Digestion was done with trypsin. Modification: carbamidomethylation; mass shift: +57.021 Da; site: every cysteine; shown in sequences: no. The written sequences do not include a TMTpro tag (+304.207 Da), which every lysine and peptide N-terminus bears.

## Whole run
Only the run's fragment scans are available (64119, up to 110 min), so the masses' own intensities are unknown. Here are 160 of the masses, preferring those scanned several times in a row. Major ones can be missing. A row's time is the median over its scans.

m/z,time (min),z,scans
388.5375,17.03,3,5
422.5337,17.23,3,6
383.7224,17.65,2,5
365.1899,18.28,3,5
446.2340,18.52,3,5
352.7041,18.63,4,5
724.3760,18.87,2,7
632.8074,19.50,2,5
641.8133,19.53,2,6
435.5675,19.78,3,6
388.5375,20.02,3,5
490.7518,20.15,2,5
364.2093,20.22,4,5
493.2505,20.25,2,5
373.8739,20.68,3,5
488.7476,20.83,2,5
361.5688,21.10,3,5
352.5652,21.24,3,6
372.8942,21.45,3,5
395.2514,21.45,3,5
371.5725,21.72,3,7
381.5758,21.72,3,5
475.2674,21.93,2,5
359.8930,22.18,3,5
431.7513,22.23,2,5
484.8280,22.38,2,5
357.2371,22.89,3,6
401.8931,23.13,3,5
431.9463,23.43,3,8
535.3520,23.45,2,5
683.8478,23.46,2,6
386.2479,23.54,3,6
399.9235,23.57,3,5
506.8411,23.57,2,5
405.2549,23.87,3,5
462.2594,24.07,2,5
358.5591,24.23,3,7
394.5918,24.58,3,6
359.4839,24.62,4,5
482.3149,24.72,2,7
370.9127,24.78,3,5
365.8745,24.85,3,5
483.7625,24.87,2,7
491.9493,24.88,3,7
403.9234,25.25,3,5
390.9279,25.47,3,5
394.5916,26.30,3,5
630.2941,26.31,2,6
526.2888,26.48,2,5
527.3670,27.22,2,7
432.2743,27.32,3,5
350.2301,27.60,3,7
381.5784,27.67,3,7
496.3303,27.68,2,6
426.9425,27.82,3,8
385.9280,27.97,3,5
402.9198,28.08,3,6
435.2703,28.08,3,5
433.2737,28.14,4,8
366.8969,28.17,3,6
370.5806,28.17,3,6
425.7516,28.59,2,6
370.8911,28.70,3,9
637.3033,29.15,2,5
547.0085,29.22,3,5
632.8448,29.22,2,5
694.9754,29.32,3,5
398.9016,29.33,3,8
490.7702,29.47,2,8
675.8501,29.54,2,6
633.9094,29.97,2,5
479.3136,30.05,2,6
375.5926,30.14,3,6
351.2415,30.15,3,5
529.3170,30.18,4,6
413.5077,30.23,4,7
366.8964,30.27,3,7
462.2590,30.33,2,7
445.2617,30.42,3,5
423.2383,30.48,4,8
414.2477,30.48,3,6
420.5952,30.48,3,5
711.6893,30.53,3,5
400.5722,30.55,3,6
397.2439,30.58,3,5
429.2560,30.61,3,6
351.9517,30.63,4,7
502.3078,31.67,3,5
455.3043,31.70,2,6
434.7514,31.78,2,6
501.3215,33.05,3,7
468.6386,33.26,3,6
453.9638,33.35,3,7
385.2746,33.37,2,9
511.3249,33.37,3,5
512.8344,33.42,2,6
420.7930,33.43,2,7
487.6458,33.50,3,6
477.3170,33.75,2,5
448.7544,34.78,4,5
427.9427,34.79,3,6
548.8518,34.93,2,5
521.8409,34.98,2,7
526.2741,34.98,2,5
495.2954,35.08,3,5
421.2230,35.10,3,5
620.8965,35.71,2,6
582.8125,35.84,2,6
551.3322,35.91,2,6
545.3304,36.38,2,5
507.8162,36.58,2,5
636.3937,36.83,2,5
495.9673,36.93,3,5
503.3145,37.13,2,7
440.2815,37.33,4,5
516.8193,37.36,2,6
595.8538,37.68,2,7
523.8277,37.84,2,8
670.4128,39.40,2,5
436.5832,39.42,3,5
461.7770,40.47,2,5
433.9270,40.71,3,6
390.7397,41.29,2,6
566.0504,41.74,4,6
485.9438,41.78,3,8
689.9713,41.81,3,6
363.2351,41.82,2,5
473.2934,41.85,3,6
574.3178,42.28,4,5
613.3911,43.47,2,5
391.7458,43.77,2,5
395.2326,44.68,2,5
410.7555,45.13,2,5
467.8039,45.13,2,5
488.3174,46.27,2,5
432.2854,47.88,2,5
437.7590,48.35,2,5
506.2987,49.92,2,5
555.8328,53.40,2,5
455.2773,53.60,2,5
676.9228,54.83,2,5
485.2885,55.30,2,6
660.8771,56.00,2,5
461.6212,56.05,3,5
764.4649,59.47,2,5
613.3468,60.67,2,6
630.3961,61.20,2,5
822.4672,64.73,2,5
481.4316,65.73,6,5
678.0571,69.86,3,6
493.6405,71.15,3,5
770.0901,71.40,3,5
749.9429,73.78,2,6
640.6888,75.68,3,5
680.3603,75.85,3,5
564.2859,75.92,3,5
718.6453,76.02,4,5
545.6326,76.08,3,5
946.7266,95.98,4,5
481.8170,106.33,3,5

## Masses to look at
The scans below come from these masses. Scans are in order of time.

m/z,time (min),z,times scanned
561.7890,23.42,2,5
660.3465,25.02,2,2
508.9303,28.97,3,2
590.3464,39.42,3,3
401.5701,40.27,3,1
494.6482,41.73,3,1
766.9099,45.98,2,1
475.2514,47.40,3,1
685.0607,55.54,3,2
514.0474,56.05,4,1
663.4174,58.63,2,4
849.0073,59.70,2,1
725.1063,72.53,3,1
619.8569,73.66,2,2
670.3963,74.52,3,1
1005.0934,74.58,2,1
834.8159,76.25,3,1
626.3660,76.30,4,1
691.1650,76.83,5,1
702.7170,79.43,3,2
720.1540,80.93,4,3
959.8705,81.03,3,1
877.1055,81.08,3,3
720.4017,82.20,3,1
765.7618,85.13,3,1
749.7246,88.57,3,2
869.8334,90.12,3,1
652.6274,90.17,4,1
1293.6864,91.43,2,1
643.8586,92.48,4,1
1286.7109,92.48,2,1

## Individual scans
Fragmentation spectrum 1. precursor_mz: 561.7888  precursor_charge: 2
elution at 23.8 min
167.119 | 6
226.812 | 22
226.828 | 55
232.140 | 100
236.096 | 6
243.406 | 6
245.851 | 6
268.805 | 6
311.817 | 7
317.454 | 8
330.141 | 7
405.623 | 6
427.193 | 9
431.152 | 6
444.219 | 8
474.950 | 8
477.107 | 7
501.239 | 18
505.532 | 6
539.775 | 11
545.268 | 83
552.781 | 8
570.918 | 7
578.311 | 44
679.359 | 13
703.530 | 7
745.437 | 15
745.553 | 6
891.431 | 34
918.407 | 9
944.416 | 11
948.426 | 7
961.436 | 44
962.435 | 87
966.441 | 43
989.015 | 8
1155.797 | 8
Interpreted peaks:
232.140	y2 +GR
444.219	y4 +PD
545.268	y5 +T
578.311	b3 +TGN[+0.9840]
679.359	b4 +T
891.431	b6 +PD
330.141	y3-NH3
427.193	y4-NH3
552.781	precursor-H2O(2+)
ID: TGN[+0.9840]TPDGR - low, 45%

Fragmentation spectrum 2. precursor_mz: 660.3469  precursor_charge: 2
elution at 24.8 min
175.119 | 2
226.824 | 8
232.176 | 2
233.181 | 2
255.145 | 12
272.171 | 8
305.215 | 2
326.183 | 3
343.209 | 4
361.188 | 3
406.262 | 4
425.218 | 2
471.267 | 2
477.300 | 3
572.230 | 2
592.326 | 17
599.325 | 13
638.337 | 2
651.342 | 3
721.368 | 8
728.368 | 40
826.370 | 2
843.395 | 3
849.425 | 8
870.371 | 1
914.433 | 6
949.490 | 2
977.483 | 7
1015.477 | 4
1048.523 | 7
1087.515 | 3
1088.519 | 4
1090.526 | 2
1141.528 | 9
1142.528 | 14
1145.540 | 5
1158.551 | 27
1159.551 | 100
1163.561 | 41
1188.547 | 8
Interpreted peaks:
175.119	y1 +R
272.171	y2 +P
343.209	y3 +A
471.267	y4 +Q
599.325	y5 +Q
728.368	y6 +E
843.395	y7 +D
914.433	y8 +A
406.262	b1 +T
477.300	b2 +A
592.326	b3 +D
721.368	b4 +E
849.425	b5 +Q
977.483	b6 +Q
1048.523	b7 +A
255.145	y2-NH3
326.183	y3-NH3
826.370	y7-NH3
949.490	a6
651.342	precursor-H2O(2+)
305.215	tag ion
ID: TADEQQAPR - very high, 99%

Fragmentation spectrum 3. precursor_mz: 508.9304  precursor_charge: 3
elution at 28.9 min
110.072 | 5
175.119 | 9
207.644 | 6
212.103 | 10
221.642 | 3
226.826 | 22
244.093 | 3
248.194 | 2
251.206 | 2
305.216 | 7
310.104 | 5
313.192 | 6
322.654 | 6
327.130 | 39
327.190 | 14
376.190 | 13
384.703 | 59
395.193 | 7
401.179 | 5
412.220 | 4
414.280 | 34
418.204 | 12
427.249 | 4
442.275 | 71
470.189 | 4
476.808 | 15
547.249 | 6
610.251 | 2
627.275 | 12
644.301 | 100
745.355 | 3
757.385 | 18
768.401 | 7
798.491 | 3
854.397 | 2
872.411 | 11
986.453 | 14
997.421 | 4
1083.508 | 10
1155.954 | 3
Interpreted peaks:
175.119	y1 +R
418.204	y3 +NE
547.249	y4 +E
644.301	y5 +P
322.654	y5(2+)
757.385	y6 +I
872.411	y7 +D
986.453	y8 +N
1083.508	y9 +P
442.275	b1 +H
221.642	b1(2+)
327.190	b3(2+) +PN
768.401	b4 +D
384.703	b4(2+)
401.179	y3-NH3
627.275	y5-NH3
854.397	y7-H2O
376.190	b4-NH3(2+)
414.280	a1
212.103	int. PN
244.093	int. EN
327.130	int. PND
470.189	int. PENE
110.072	immonium H
305.216	tag ion
ID: HPNDIPENER - very high, 99%

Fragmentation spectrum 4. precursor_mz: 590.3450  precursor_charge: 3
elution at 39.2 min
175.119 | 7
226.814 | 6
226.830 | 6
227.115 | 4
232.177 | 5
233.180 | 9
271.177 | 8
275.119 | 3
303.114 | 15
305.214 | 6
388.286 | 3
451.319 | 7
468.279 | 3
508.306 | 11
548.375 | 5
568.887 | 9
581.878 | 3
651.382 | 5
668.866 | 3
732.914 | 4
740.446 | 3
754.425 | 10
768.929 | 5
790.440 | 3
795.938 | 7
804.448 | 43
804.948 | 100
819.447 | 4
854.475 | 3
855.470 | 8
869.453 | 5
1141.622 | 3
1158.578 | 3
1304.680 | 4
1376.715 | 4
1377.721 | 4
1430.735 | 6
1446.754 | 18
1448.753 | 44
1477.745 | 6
Interpreted peaks:
451.319	y1 +K
754.425	y4 +SSE
869.453	y5 +D
651.382	y6(2+) +K
468.279	b1 +Y
508.306	b3(2+) +KD
305.214	tag ion
ID: YKDSSEK - high, 90%

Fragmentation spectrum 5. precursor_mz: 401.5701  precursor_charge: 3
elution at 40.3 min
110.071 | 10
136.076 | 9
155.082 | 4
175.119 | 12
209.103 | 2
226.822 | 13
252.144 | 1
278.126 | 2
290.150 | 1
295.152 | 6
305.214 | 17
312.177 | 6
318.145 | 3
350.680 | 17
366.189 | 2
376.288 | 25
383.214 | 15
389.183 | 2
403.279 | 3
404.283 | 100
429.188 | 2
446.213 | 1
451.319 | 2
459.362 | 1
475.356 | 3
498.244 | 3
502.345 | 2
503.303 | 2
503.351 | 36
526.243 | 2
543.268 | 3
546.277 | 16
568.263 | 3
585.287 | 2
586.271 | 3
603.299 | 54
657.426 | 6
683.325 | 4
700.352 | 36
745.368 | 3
Interpreted peaks:
175.119	y1 +R
312.177	y2 +H
383.214	y3 +A
546.277	y4 +Y
603.299	y5 +G
700.352	y6 +P
350.680	y6(2+)
404.283	b1 +V
503.351	b2 +V
657.426	b4 +PG
295.152	y2-NH3
366.189	y3-NH3
586.271	y5-NH3
683.325	y6-NH3
376.288	a1
475.356	a2
155.082	int. PG
209.103	int. AH
318.145	int. PGY
389.183	int. PGYA
429.188	int. GYAH
526.243	int. PGYAH
110.071	immonium H
136.076	immonium Y
305.214	tag ion
ID: VVPGYAHR - very high, 99%

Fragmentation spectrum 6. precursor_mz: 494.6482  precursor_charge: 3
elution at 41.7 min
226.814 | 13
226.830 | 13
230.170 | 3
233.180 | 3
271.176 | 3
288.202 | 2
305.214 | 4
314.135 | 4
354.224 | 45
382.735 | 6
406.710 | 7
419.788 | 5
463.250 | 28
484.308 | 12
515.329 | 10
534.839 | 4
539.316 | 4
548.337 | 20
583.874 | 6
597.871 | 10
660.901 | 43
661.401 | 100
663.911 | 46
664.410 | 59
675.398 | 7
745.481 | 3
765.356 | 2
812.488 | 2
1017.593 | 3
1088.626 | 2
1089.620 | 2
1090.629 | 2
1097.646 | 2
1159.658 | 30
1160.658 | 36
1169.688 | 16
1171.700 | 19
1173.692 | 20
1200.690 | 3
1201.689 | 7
Interpreted peaks:
288.202	y2 +LR
515.329	y4 +QV
419.788	b2(2+) +TK
484.308	b3(2+) +E
548.337	b4(2+) +Q
597.871	b5(2+) +V
271.176	y2-NH3
305.214	tag ion
ID: TKEQVLR - high, 90%

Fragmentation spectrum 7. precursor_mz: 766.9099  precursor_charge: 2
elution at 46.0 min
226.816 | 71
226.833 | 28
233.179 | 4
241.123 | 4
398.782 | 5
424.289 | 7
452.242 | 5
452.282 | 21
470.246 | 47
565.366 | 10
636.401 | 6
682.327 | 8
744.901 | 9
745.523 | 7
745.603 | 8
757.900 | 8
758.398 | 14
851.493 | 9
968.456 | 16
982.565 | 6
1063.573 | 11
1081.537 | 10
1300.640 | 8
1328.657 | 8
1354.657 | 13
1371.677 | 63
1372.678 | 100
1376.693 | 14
Interpreted peaks:
470.246	y4
682.327	y6 +PD
968.456	y9 +ATN
1081.537	y10 +I
452.282	b1 +F
565.366	b2 +I
636.401	b3 +A
851.493	b5 +TN
1063.573	b7 +PD
424.289	a1
757.900	precursor-H2O(2+)
758.398	precursor-NH3(2+)
ID: FIATNPDTHGR - very high, 99%

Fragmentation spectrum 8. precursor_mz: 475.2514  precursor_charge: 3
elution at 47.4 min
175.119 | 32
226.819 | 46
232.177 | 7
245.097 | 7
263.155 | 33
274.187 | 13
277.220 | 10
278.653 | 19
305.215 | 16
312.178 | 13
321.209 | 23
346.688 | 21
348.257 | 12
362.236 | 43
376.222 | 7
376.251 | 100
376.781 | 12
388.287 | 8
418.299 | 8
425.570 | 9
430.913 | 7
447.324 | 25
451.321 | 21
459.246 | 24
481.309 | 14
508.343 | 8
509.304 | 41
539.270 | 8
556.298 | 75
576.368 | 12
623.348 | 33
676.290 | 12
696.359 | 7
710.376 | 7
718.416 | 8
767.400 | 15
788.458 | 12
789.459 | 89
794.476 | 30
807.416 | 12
Interpreted peaks:
175.119	y1 +R
312.178	y2 +H
459.246	y3 +F
556.298	y4 +P
278.653	y4(2+)
362.236	b1 +G
509.304	b2 +F
623.348	b3 +N
710.376	b4 +S
767.400	b5 +G
539.270	y4-NH3
696.359	y6-H2O
481.309	a2
305.215	tag ion
ID: GFNSGTPFHR - very high, 99%

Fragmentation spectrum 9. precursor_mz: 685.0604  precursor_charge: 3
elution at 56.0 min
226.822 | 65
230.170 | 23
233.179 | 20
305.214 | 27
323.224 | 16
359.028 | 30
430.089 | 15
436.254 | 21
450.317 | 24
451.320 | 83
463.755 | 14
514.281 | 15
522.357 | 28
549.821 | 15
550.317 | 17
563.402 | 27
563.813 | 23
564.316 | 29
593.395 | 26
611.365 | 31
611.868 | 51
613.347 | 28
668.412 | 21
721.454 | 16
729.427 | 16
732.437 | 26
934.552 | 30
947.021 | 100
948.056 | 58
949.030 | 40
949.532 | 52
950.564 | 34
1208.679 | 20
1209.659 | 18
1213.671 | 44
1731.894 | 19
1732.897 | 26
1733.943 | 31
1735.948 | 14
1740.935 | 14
Interpreted peaks:
305.214	tag ion
ID: GEGFATLTIHDKR - low, 60%

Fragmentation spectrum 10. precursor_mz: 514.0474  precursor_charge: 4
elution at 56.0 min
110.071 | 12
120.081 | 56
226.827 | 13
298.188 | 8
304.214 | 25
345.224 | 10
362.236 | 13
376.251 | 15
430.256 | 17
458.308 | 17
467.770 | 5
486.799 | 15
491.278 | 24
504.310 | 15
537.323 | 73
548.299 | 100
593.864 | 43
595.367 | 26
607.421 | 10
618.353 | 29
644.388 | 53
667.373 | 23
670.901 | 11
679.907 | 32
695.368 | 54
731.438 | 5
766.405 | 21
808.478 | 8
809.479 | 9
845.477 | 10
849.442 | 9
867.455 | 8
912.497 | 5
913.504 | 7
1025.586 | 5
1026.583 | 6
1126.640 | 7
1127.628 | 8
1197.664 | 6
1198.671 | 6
Interpreted peaks:
607.421	y2 +KR
304.214	y2(2+)
430.256	y4(2+) +HD
486.799	y5(2+) +I
537.323	y6(2+) +T
593.864	y7(2+) +L
644.388	y8(2+) +T
679.907	y9(2+) +A
362.236	b1 +G
491.278	b2 +E
548.299	b3 +G
695.368	b4 +F
766.405	b5 +A
867.455	b6 +T
670.901	y9-H2O(2+)
849.442	b6-H2O
667.373	a4
110.071	immonium H
120.081	immonium F
ID: GEGFATLTIHDKR - very high, 99%
Apparently also in the isolation window: AQNLNVHLIGR/3 at m/z 513.64, with y3 345.224, y4 458.308, b2 504.310, y5 595.367, b3 618.353, b4 731.438, y7 808.478, b5 845.477

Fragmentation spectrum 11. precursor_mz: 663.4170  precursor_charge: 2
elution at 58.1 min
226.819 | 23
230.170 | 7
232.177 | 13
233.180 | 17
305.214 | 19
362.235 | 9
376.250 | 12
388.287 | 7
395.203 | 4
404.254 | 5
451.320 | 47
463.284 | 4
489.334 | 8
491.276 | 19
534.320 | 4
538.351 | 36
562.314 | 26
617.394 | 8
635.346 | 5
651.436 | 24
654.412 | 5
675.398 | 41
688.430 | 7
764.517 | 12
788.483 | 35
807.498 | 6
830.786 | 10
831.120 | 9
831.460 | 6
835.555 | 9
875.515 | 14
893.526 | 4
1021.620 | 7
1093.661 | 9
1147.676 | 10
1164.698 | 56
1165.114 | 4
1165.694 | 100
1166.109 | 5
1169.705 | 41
Interpreted peaks:
451.320	y1 +K
538.351	y2 +S
651.436	y3 +L
764.517	y4 +L
835.555	y5 +A
362.235	b1 +G
491.276	b2 +E
562.314	b3 +A
675.398	b4 +L
788.483	b5 +L
875.515	b6 +S
463.284	a2
534.320	a3
654.412	precursor-H2O(2+)
305.214	tag ion
ID: GEALLSK - very high, 99%

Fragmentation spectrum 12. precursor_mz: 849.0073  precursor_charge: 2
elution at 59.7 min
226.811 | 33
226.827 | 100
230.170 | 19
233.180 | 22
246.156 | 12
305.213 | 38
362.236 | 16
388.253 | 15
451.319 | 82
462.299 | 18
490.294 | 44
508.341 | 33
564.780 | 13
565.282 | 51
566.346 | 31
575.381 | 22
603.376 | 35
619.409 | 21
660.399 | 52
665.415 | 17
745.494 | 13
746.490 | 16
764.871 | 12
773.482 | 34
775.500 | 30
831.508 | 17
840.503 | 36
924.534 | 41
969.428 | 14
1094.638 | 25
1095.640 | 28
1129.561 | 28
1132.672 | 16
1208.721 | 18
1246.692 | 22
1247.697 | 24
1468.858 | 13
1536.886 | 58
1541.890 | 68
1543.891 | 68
Interpreted peaks:
451.319	y1 +K
566.346	y2 +D
665.415	y3 +V
924.534	y6 +GTT
1094.638	y8 +GI
362.236	b1 +G
490.294	b2 +Q
603.376	b3 +L
660.399	b4 +G
773.482	b5 +I
1246.692	b10
462.299	a2
575.381	a3
840.503	precursor-NH3(2+)
305.213	tag ion
1095.640	y8 13C
1247.697	b10 13C
ID: GQLGIGTTVDK - very high, 99%

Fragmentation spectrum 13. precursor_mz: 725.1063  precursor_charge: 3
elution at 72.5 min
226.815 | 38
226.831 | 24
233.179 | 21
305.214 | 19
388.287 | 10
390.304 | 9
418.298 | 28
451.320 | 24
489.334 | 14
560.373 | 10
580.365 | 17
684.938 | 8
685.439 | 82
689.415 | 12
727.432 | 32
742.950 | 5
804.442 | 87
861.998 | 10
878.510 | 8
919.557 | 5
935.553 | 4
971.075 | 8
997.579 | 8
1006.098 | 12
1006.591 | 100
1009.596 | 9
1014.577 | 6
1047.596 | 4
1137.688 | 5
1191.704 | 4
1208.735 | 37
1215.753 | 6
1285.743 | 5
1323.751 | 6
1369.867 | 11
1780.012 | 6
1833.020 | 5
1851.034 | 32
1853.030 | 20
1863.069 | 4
Interpreted peaks:
451.320	y1 +K
580.365	y2 +E
727.432	y3 +F
1369.867	y6 +PLK
685.439	y6(2+)
742.950	y7(2+) +D
878.510	y10(2+) +AAQ[+0.9840]
418.298	b1 +L
489.334	b2 +A
560.373	b3 +A
689.415	b4 +Q[+0.9840]
804.442	b5 +D
1014.577	b7 +PL
861.998	b10(2+) +KFE
390.304	a1
919.557	int. PLKFE
305.214	tag ion
ID: LAAQ[+0.9840]DPLKFEK - very high, 99%

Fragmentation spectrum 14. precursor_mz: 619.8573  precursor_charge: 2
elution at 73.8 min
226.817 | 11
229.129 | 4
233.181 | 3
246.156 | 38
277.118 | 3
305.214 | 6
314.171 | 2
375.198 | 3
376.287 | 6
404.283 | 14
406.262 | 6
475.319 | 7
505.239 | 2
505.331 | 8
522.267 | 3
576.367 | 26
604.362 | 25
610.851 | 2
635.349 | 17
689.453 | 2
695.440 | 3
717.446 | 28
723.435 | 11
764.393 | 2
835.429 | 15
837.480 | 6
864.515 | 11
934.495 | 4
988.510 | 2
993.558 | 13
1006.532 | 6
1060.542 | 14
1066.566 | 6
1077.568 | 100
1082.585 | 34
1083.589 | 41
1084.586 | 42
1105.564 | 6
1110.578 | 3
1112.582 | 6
Interpreted peaks:
246.156	y2 +AR
375.198	y3 +E
522.267	y4 +F
635.349	y5 +L
764.393	y6 +E
835.429	y7 +A
404.283	b1 +V
475.319	b2 +A
604.362	b3 +E
717.446	b4 +L
864.515	b5 +F
993.558	b6 +E
229.129	y2-NH3
505.239	y4-NH3
376.287	a1
576.367	a3
689.453	a4
610.851	precursor-H2O(2+)
314.171	int. AEL
305.214	tag ion
ID: VAELFEAR - very high, 99%

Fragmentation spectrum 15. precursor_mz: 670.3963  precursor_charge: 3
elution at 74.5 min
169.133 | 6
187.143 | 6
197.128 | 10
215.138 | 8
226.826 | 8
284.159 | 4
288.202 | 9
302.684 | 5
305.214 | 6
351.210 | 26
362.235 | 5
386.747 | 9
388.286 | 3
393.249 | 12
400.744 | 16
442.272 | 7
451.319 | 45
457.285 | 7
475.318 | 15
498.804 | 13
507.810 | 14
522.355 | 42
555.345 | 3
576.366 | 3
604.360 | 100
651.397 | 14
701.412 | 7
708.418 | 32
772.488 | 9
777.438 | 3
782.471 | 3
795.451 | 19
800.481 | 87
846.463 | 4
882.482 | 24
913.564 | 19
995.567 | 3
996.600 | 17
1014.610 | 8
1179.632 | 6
Interpreted peaks:
451.319	y1 +K
522.355	y2 +A
651.397	y3 +E
708.418	y4 +G
795.451	y5 +S
882.482	y6 +S
995.567	y7 +L
362.235	b1 +G
475.318	b2 +I
604.360	b3 +E
701.412	b4 +P
800.481	b5 +V
913.564	b6 +I
1014.610	b7 +T
777.438	y5-H2O
782.471	b5-H2O
996.600	b7-H2O
576.366	a3
772.488	a5
169.133	int. PV-CO
187.143	int. IT-CO
197.128	int. PV
215.138	int. IT
305.214	tag ion
ID: GIEPVITLSSGEAK - very high, 99%

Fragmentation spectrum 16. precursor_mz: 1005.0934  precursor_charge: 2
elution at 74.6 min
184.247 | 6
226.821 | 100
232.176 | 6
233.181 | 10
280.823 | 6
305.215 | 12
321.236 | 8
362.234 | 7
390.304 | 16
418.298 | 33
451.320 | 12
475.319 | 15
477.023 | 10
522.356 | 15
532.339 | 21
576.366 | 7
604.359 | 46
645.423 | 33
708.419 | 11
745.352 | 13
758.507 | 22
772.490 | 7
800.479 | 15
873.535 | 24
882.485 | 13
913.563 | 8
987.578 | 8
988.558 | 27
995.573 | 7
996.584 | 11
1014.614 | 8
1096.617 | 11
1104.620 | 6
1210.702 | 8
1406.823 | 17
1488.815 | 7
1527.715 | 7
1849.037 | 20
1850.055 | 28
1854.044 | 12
The same neutral mass as scan 15, at another charge and at about the same time. Shared peaks include scan 15's b5, b6, b7, y1, y2, y4, y6 and y7.
Interpreted peaks:
451.320	y1 +K
522.356	y2 +A
708.419	y4 +GE
882.485	y6 +SS
995.573	y7 +L
1096.617	y8 +T
362.234	b1 +G
475.319	b2 +I
604.359	b3 +E
800.479	b5 +PV
913.563	b6 +I
1014.614	b7 +T
576.366	a3
772.490	a5
996.584	precursor-NH3(2+)
305.215	tag ion
ID: GIEPVITLSSGEAK - very high, 99%

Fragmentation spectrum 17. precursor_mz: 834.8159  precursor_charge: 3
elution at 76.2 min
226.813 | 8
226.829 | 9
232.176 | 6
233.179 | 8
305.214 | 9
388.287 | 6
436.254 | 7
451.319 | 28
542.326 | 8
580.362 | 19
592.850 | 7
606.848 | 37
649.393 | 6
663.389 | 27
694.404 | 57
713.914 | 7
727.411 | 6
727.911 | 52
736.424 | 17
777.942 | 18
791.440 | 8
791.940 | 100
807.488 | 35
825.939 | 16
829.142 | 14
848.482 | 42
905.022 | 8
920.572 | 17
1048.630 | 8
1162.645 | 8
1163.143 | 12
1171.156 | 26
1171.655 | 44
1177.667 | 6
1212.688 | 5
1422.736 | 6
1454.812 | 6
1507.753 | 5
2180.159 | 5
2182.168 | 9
Interpreted peaks:
451.319	y1 +K
580.362	y2 +E
694.404	y3 +N
807.488	y4 +I
920.572	y5 +L
1048.630	y6 +Q
1177.667	y7 +E
436.254	b1 +M
542.326	b4(2+) +KNT
1212.688	b5 +E
606.848	b5(2+)
663.389	b6(2+) +L
1454.812	b7 +E
727.911	b7(2+)
791.940	b8(2+) +Q
848.482	b9(2+) +L
905.022	b10(2+) +I
829.142	precursor-NH3(3+)
305.214	tag ion
ID: MKNTELEQLINEK - very high, 99%

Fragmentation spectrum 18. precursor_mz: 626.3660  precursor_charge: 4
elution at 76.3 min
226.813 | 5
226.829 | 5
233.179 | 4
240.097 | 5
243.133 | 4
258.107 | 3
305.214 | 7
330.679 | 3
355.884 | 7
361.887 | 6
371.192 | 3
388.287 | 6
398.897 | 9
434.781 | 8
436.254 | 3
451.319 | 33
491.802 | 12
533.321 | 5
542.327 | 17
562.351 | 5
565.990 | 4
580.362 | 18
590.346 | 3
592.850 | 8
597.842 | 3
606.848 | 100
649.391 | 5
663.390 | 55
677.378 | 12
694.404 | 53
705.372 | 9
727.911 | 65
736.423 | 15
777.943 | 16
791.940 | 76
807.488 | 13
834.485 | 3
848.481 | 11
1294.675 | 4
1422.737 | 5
Same neutral mass as scan 17, in a different charge state and at about the same time. The peaks in common include scan 17's b6(2+), b7(2+), b8(2+), b9(2+), y1, y2, y3 and y4.
Interpreted peaks:
451.319	y1 +K
580.362	y2 +E
694.404	y3 +N
807.488	y4 +I
436.254	b1 +M
434.781	b2(2+) +K
491.802	b3(2+) +N
542.327	b4(2+) +T
606.848	b5(2+) +E
663.390	b6(2+) +L
727.911	b7(2+) +E
791.940	b8(2+) +Q
848.481	b9(2+) +L
562.351	y2-H2O
677.378	y3-NH3
533.321	b4-H2O(2+)
597.842	b5-H2O(2+)
240.097	int. EQ-H2O
243.133	int. EL
258.107	int. EQ
371.192	int. LEQ
305.214	tag ion
ID: MKNTELEQLINEK - very high, 99%

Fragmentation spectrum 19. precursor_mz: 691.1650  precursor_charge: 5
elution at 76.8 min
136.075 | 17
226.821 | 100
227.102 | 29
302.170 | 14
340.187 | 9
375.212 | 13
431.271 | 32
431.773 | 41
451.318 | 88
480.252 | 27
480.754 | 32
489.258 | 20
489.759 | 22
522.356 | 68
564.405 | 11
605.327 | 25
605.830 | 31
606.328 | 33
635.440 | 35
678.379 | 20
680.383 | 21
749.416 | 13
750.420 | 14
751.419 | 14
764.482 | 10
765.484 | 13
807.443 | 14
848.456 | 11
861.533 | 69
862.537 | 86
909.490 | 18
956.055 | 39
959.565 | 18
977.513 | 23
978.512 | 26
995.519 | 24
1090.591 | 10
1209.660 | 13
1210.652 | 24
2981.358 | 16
Interpreted peaks: none
ID: no reliable match
Seems to contain ions of: MLEAGTSITPELAK/3 at m/z 690.40, with y1 451.318, y2 522.356, y3 635.440, b3 678.379, b4 749.416, y4 764.482, y5 861.533

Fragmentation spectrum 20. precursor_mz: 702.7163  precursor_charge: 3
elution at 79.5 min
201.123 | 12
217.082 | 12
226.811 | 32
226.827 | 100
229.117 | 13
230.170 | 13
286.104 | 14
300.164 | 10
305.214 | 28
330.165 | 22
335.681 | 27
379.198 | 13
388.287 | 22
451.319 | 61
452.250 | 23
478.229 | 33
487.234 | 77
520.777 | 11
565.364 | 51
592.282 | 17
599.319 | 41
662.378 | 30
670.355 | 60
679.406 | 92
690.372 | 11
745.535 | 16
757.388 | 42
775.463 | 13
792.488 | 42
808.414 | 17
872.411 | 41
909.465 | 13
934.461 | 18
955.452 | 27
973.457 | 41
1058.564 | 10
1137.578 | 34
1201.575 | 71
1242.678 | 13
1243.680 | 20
Interpreted peaks:
451.319	y1 +K
565.364	y2 +N
679.406	y3 +N
792.488	y4 +L
452.250	b1 +M[+15.9949]
599.319	b2 +F
670.355	b3 +A
757.388	b4 +S
872.411	b5 +D
973.457	b6 +T
1201.575	b8 +ID
662.378	y3-NH3
775.463	y4-NH3
808.414	b5-CH4SO
909.465	b6-CH4SO
955.452	b6-H2O
1137.578	b8-CH4SO
201.123	int. ID-CO
217.082	int. DT
229.117	int. ID
330.165	int. DTI
305.214	tag ion
ID: M[+15.9949]FASDTIDILNNK - very high, 99%

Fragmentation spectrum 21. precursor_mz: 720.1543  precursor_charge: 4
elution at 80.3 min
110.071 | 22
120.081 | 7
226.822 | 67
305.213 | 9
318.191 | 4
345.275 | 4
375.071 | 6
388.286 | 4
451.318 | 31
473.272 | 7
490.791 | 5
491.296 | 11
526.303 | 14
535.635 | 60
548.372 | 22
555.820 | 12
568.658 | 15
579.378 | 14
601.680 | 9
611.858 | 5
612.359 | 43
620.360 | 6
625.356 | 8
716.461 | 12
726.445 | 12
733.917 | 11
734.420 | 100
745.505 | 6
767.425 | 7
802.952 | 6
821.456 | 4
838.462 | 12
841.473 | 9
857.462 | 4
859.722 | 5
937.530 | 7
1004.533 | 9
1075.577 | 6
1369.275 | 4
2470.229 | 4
Interpreted peaks:
451.318	y1 +K
579.378	y3 +GA
726.445	y4 +F
841.473	y5 +D
1004.533	y6 +Y
1075.577	y7 +A
491.296	b3(2+) +KED
555.820	b4(2+) +E
612.359	b5(2+) +L
734.420	b7(2+) +PF
802.952	b8(2+) +H
535.635	b8(3+)
568.658	b9(3+) +V
601.680	b10(3+) +V
937.530	b11(2+) +A
625.356	b11(3+)
110.071	immonium H
120.081	immonium F
305.213	tag ion
ID: KEDELPFHVVAYDFGAK - very high, 99%

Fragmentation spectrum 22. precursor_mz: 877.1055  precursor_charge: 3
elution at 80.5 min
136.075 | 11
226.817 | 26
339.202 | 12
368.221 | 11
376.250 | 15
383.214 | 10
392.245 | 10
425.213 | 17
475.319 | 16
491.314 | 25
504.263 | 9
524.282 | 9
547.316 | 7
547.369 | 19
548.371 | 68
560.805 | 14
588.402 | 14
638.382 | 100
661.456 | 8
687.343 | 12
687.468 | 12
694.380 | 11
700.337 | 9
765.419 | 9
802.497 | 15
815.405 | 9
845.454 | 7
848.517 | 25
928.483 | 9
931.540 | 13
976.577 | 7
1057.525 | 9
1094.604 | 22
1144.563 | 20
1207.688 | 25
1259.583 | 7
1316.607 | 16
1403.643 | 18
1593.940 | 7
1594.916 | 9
Interpreted peaks:
700.337	y6
376.250	b1 +A
547.316	b3 +GN
694.380	b4 +F
765.419	b5 +A
ID: AGNFAQNLIFVDSM[+15.9949]TPANQDR - high, 90%

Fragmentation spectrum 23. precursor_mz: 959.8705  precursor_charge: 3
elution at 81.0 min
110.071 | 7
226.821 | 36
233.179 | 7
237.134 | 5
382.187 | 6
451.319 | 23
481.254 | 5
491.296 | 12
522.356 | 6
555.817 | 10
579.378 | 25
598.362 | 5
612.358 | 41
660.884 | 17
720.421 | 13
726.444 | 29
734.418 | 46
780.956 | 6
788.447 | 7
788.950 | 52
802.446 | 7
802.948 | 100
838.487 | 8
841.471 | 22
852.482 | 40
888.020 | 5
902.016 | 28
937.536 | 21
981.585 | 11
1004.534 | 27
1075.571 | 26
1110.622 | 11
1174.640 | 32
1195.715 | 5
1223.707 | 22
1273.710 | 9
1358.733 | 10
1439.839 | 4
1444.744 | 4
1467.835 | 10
The same neutral mass as scan 21, in a different charge state. Recurring here: that scan's b8(2+), b11(2+), y1, y3, y4, y5, y6 and y7.
Interpreted peaks:
451.319	y1 +K
522.356	y2 +A
579.378	y3 +G
726.444	y4 +F
841.471	y5 +D
1004.534	y6 +Y
1075.571	y7 +A
1174.640	y8 +V
1273.710	y9 +V
981.585	b3 +KED
491.296	b3(2+)
1110.622	b4 +E
555.817	b4(2+)
1223.707	b5 +L
612.358	b5(2+)
660.884	b6(2+) +P
1467.835	b7 +F
734.418	b7(2+)
802.948	b8(2+) +H
852.482	b9(2+) +V
902.016	b10(2+) +V
937.536	b11(2+) +A
1195.715	a5
1439.839	a7
237.134	int. HV
382.187	int. PFH
481.254	int. PFHV
110.071	immonium H
ID: KEDELPFHVVAYDFGAK - very high, 99%

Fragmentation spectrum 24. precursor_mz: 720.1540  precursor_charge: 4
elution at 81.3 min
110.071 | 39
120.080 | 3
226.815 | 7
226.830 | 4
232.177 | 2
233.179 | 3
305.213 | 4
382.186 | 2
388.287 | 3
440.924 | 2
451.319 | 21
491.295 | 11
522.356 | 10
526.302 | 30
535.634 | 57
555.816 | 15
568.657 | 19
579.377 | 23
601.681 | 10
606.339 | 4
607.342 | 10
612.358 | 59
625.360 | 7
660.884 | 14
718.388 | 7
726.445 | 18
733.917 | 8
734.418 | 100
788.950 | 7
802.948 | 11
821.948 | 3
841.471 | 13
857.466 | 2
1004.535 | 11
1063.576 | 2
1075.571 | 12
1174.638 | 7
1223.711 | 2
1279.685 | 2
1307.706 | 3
The same precursor as scan 21. Shared peaks include scan 21's b10(3+), b11(3+), y1, y3, y4, y5, y6 and y7.
Interpreted peaks:
451.319	y1 +K
522.356	y2 +A
579.377	y3 +G
726.445	y4 +F
841.471	y5 +D
1004.535	y6 +Y
1075.571	y7 +A
1174.638	y8 +V
491.295	b3(2+) +KED
555.816	b4(2+) +E
1223.711	b5 +L
612.358	b5(2+)
660.884	b6(2+) +P
734.418	b7(2+) +F
802.948	b8(2+) +H
535.634	b8(3+)
568.657	b9(3+) +V
601.681	b10(3+) +V
625.360	b11(3+) +A
382.186	int. PFH
110.071	immonium H
120.080	immonium F
305.213	tag ion
ID: KEDELPFHVVAYDFGAK - very high, 99%

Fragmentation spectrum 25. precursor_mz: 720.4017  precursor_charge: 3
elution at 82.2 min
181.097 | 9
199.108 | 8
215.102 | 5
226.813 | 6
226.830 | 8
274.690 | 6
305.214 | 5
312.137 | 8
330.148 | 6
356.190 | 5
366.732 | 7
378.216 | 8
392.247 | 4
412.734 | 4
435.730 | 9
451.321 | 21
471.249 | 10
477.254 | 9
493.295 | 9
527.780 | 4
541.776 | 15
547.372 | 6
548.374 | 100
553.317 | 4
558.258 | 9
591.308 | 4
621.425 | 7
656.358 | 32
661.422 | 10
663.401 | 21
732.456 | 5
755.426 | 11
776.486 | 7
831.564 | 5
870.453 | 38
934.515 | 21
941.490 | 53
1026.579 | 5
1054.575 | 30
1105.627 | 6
Interpreted peaks:
451.321	y1 +K
548.374	y2 +P
274.690	y2(2+)
663.401	y3 +D
776.486	y4 +I
1105.627	y7 +PTM
553.317	y7(2+)
392.247	b1 +S
493.295	b2 +T
656.358	b3 +Y
755.426	b4 +V
870.453	b5 +D
941.490	b6 +A
1054.575	b7 +L
1026.579	a7
181.097	int. PT-H2O
199.108	int. PT
215.102	int. VD
312.137	int. PTM-H2O
330.148	int. PTM
558.258	int. PTMID
305.214	tag ion
ID: STYVDALPTMIDPK - very high, 99%

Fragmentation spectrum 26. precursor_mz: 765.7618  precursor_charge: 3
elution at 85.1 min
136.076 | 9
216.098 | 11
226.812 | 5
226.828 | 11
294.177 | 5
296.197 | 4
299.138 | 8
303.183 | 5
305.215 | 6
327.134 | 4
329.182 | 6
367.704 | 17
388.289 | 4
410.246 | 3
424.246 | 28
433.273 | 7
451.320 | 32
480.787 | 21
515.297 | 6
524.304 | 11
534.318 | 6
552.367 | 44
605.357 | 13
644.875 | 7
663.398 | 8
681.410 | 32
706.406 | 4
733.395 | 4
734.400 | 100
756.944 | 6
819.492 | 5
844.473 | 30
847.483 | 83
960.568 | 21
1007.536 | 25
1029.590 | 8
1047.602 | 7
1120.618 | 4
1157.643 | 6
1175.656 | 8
Interpreted peaks:
451.320	y1 +K
552.367	y2 +T
681.410	y3 +E
844.473	y4 +Y
1007.536	y5 +Y
1120.618	y6 +I
433.273	b1 +Q
534.318	b2 +T
605.357	b3 +A
734.400	b4 +E
847.483	b5 +I
960.568	b6 +I
1047.602	b7 +S
1175.656	b8 +Q
663.398	y3-H2O
1029.590	b7-H2O
1157.643	b8-H2O
706.406	a4
819.492	a5
216.098	int. SQ
299.138	int. YY-CO
327.134	int. YY
329.182	int. ISQ
136.076	immonium Y
305.215	tag ion
ID: QTAEIISQIYYETK - very high, 99%

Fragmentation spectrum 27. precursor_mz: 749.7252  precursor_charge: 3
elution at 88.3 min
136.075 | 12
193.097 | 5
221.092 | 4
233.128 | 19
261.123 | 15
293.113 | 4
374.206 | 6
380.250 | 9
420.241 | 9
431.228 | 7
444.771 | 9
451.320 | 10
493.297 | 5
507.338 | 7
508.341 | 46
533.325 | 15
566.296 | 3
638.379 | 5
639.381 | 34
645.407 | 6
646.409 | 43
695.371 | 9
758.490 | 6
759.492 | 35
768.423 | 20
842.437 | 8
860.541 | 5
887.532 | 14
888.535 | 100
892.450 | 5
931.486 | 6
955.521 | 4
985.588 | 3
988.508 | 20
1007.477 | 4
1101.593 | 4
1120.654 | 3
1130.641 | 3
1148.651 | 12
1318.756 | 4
Interpreted peaks:
892.450	y8
1007.477	y9 +N[+0.9840]
695.371	b3 +FQD
842.437	b4 +F
955.521	b5 +I
ID: FQDFILTAN[+0.9840]GPDSTFIR - moderate, 75%

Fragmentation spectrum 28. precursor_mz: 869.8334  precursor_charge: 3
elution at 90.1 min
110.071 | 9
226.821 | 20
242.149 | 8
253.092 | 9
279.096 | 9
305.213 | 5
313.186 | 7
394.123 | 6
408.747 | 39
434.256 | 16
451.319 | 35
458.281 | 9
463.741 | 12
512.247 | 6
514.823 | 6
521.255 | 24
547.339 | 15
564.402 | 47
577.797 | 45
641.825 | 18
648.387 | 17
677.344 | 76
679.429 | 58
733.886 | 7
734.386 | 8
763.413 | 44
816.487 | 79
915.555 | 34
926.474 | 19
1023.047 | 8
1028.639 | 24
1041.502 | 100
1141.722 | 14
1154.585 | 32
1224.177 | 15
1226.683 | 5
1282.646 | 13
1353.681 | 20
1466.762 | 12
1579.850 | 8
Interpreted peaks:
451.319	y1 +K
564.402	y2 +L
679.429	y3 +D
816.487	y4 +H
408.747	y4(2+)
915.555	y5 +V
458.281	y5(2+)
1028.639	y6 +L
514.823	y6(2+)
1141.722	y7 +L
434.256	b1 +E
547.339	b2 +L
648.387	b3 +T
763.413	b4 +D
926.474	b5 +Y
1041.502	b6 +D
1154.585	b7 +L
1282.646	b8 +Q
1353.681	b9 +A
1466.762	b10 +L
1579.850	b11 +L
242.149	int. LQ
253.092	int. HD
279.096	int. DY
313.186	int. LQA
394.123	int. DYD
110.071	immonium H
305.213	tag ion
ID: ELTDYDLQALLLVHDLK - very high, 99%

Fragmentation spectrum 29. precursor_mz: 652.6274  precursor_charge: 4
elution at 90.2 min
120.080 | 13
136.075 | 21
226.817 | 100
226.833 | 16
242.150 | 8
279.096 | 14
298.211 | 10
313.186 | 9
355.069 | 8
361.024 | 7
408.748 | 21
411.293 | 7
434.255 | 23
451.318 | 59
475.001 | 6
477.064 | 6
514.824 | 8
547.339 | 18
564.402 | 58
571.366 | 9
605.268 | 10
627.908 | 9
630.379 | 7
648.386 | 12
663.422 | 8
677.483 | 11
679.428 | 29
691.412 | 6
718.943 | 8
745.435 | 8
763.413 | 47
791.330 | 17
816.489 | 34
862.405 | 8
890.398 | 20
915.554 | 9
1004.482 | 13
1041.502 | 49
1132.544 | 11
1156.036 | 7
The same neutral mass as scan 28, at another charge and at about the same time. Recurring here: scan 28's b6, y1, y2, y3, y4, y4(2+), y5 and y6(2+).
Interpreted peaks:
451.318	y1 +K
564.402	y2 +L
679.428	y3 +D
816.489	y4 +H
408.748	y4(2+)
915.554	y5 +V
514.824	y6(2+) +L
571.366	y7(2+) +L
627.908	y8(2+) +L
663.422	y9(2+) +A
434.255	b1 +E
547.339	b2 +L
648.386	b3 +T
763.413	b4 +D
1041.502	b6 +YD
718.943	y10-NH3(2+)
630.379	b3-H2O
242.150	int. LQ
279.096	int. DY
298.211	int. ALL
313.186	int. LQA
411.293	int. ALLL
136.075	immonium Y
ID: ELTDYDLQALLLVHDLK - very high, 99%

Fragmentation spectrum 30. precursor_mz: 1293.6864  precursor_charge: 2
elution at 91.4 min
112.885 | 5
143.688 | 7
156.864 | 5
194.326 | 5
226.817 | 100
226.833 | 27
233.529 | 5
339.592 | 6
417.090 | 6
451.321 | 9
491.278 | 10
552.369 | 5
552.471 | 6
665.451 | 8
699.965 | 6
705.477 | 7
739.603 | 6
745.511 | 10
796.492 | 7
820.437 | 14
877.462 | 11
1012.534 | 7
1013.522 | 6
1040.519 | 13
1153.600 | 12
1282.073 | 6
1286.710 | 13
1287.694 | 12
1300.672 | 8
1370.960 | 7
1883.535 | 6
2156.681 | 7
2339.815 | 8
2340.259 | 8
Interpreted peaks:
451.321	y1 +K
552.369	y2 +T
665.451	y3 +L
796.492	y4 +M
1286.710	y8
491.278	b2 +AD
820.437	b5 +SLE
877.462	b6 +G
1040.519	b7 +Y
1153.600	b8 +L
1300.672	b9 +F
ID: ADSLEGYLFPETYMLTK - very high, 99%

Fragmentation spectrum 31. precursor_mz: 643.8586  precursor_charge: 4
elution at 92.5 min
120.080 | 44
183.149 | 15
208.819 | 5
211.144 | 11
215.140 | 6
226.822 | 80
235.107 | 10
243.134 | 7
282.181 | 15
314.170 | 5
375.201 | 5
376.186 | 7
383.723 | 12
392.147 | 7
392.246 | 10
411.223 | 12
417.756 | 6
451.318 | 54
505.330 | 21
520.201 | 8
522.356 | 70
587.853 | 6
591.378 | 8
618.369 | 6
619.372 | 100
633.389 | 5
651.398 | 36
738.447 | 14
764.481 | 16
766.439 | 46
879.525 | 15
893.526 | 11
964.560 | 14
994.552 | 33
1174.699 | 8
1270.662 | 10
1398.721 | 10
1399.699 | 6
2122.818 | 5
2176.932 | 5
Interpreted peaks:
451.318	y1 +K
522.356	y2 +A
651.398	y3 +E
764.481	y4 +L
893.526	y5 +E
964.560	y6 +A
1174.699	y8 +PI
587.853	y8(2+)
392.246	b1 +S
505.330	b2 +L
619.372	b3 +N
766.439	b4 +F
879.525	b5 +L
994.552	b6 +D
1270.662	b8 +FE
1398.721	b9 +Q
633.389	y3-H2O
591.378	a3
738.447	a4
183.149	int. PI-CO
211.144	int. PI
215.140	int. EL-CO
243.134	int. EL
282.181	int. PIA
314.170	int. IAE
375.201	int. LNF
376.186	int. FLD
392.147	int. DFE
411.223	int. PIAE
520.201	int. DFEQ
120.080	immonium F
ID: SLNFLDFEQPIAELEAK - very high, 99%

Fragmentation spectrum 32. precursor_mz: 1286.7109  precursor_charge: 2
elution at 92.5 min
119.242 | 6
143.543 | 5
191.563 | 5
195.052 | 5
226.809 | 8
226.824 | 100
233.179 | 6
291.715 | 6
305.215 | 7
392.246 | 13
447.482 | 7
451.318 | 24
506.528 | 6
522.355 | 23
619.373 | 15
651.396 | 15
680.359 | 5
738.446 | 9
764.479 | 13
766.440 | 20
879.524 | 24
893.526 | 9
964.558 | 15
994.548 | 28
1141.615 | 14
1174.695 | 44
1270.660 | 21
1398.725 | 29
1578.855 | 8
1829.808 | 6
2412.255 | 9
The same neutral mass as scan 31, in a different charge state and at about the same time. Shared peaks include that scan's b9, y1, y2, y3, y4, y5, y6 and y8.
Interpreted peaks:
451.318	y1 +K
522.355	y2 +A
651.396	y3 +E
764.479	y4 +L
893.526	y5 +E
964.558	y6 +A
1174.695	y8 +PI
1578.855	y11 +FEQ
392.246	b1 +S
619.373	b3 +LN
766.440	b4 +F
879.524	b5 +L
994.548	b6 +D
1141.615	b7 +F
1270.660	b8 +E
1398.725	b9 +Q
738.446	a4
305.215	tag ion
ID: SLNFLDFEQPIAELEAK - very high, 99%

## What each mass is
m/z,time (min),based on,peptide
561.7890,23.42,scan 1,TGN[+0.9840]TPDGR (only a guess)
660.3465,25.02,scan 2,TADEQQAPR
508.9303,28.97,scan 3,HPNDIPENER
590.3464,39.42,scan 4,YKDSSEK
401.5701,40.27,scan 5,VVPGYAHR
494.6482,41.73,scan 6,TKEQVLR
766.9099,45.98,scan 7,FIATNPDTHGR
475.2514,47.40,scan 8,GFNSGTPFHR
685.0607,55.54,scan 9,GEGFATLTIHDKR (uncertain)
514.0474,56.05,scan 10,GEGFATLTIHDKR
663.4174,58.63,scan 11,GEALLSK
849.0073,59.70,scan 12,GQLGIGTTVDK
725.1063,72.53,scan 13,LAAQ[+0.9840]DPLKFEK
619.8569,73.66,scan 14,VAELFEAR
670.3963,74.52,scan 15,GIEPVITLSSGEAK
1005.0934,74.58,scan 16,GIEPVITLSSGEAK
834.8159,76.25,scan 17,MKNTELEQLINEK
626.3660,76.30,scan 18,MKNTELEQLINEK
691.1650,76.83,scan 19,unknown
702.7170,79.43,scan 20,M[+15.9949]FASDTIDILNNK
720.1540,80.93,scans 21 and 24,KEDELPFHVVAYDFGAK
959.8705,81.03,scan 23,KEDELPFHVVAYDFGAK
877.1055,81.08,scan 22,AGNFAQNLIFVDSM[+15.9949]TPANQDR
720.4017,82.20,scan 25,STYVDALPTMIDPK
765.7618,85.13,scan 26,QTAEIISQIYYETK
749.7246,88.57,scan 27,FQDFILTAN[+0.9840]GPDSTFIR (uncertain)
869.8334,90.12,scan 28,ELTDYDLQALLLVHDLK
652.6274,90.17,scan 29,ELTDYDLQALLLVHDLK
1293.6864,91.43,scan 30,ADSLEGYLFPETYMLTK
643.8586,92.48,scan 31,SLNFLDFEQPIAELEAK
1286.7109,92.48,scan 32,SLNFLDFEQPIAELEAK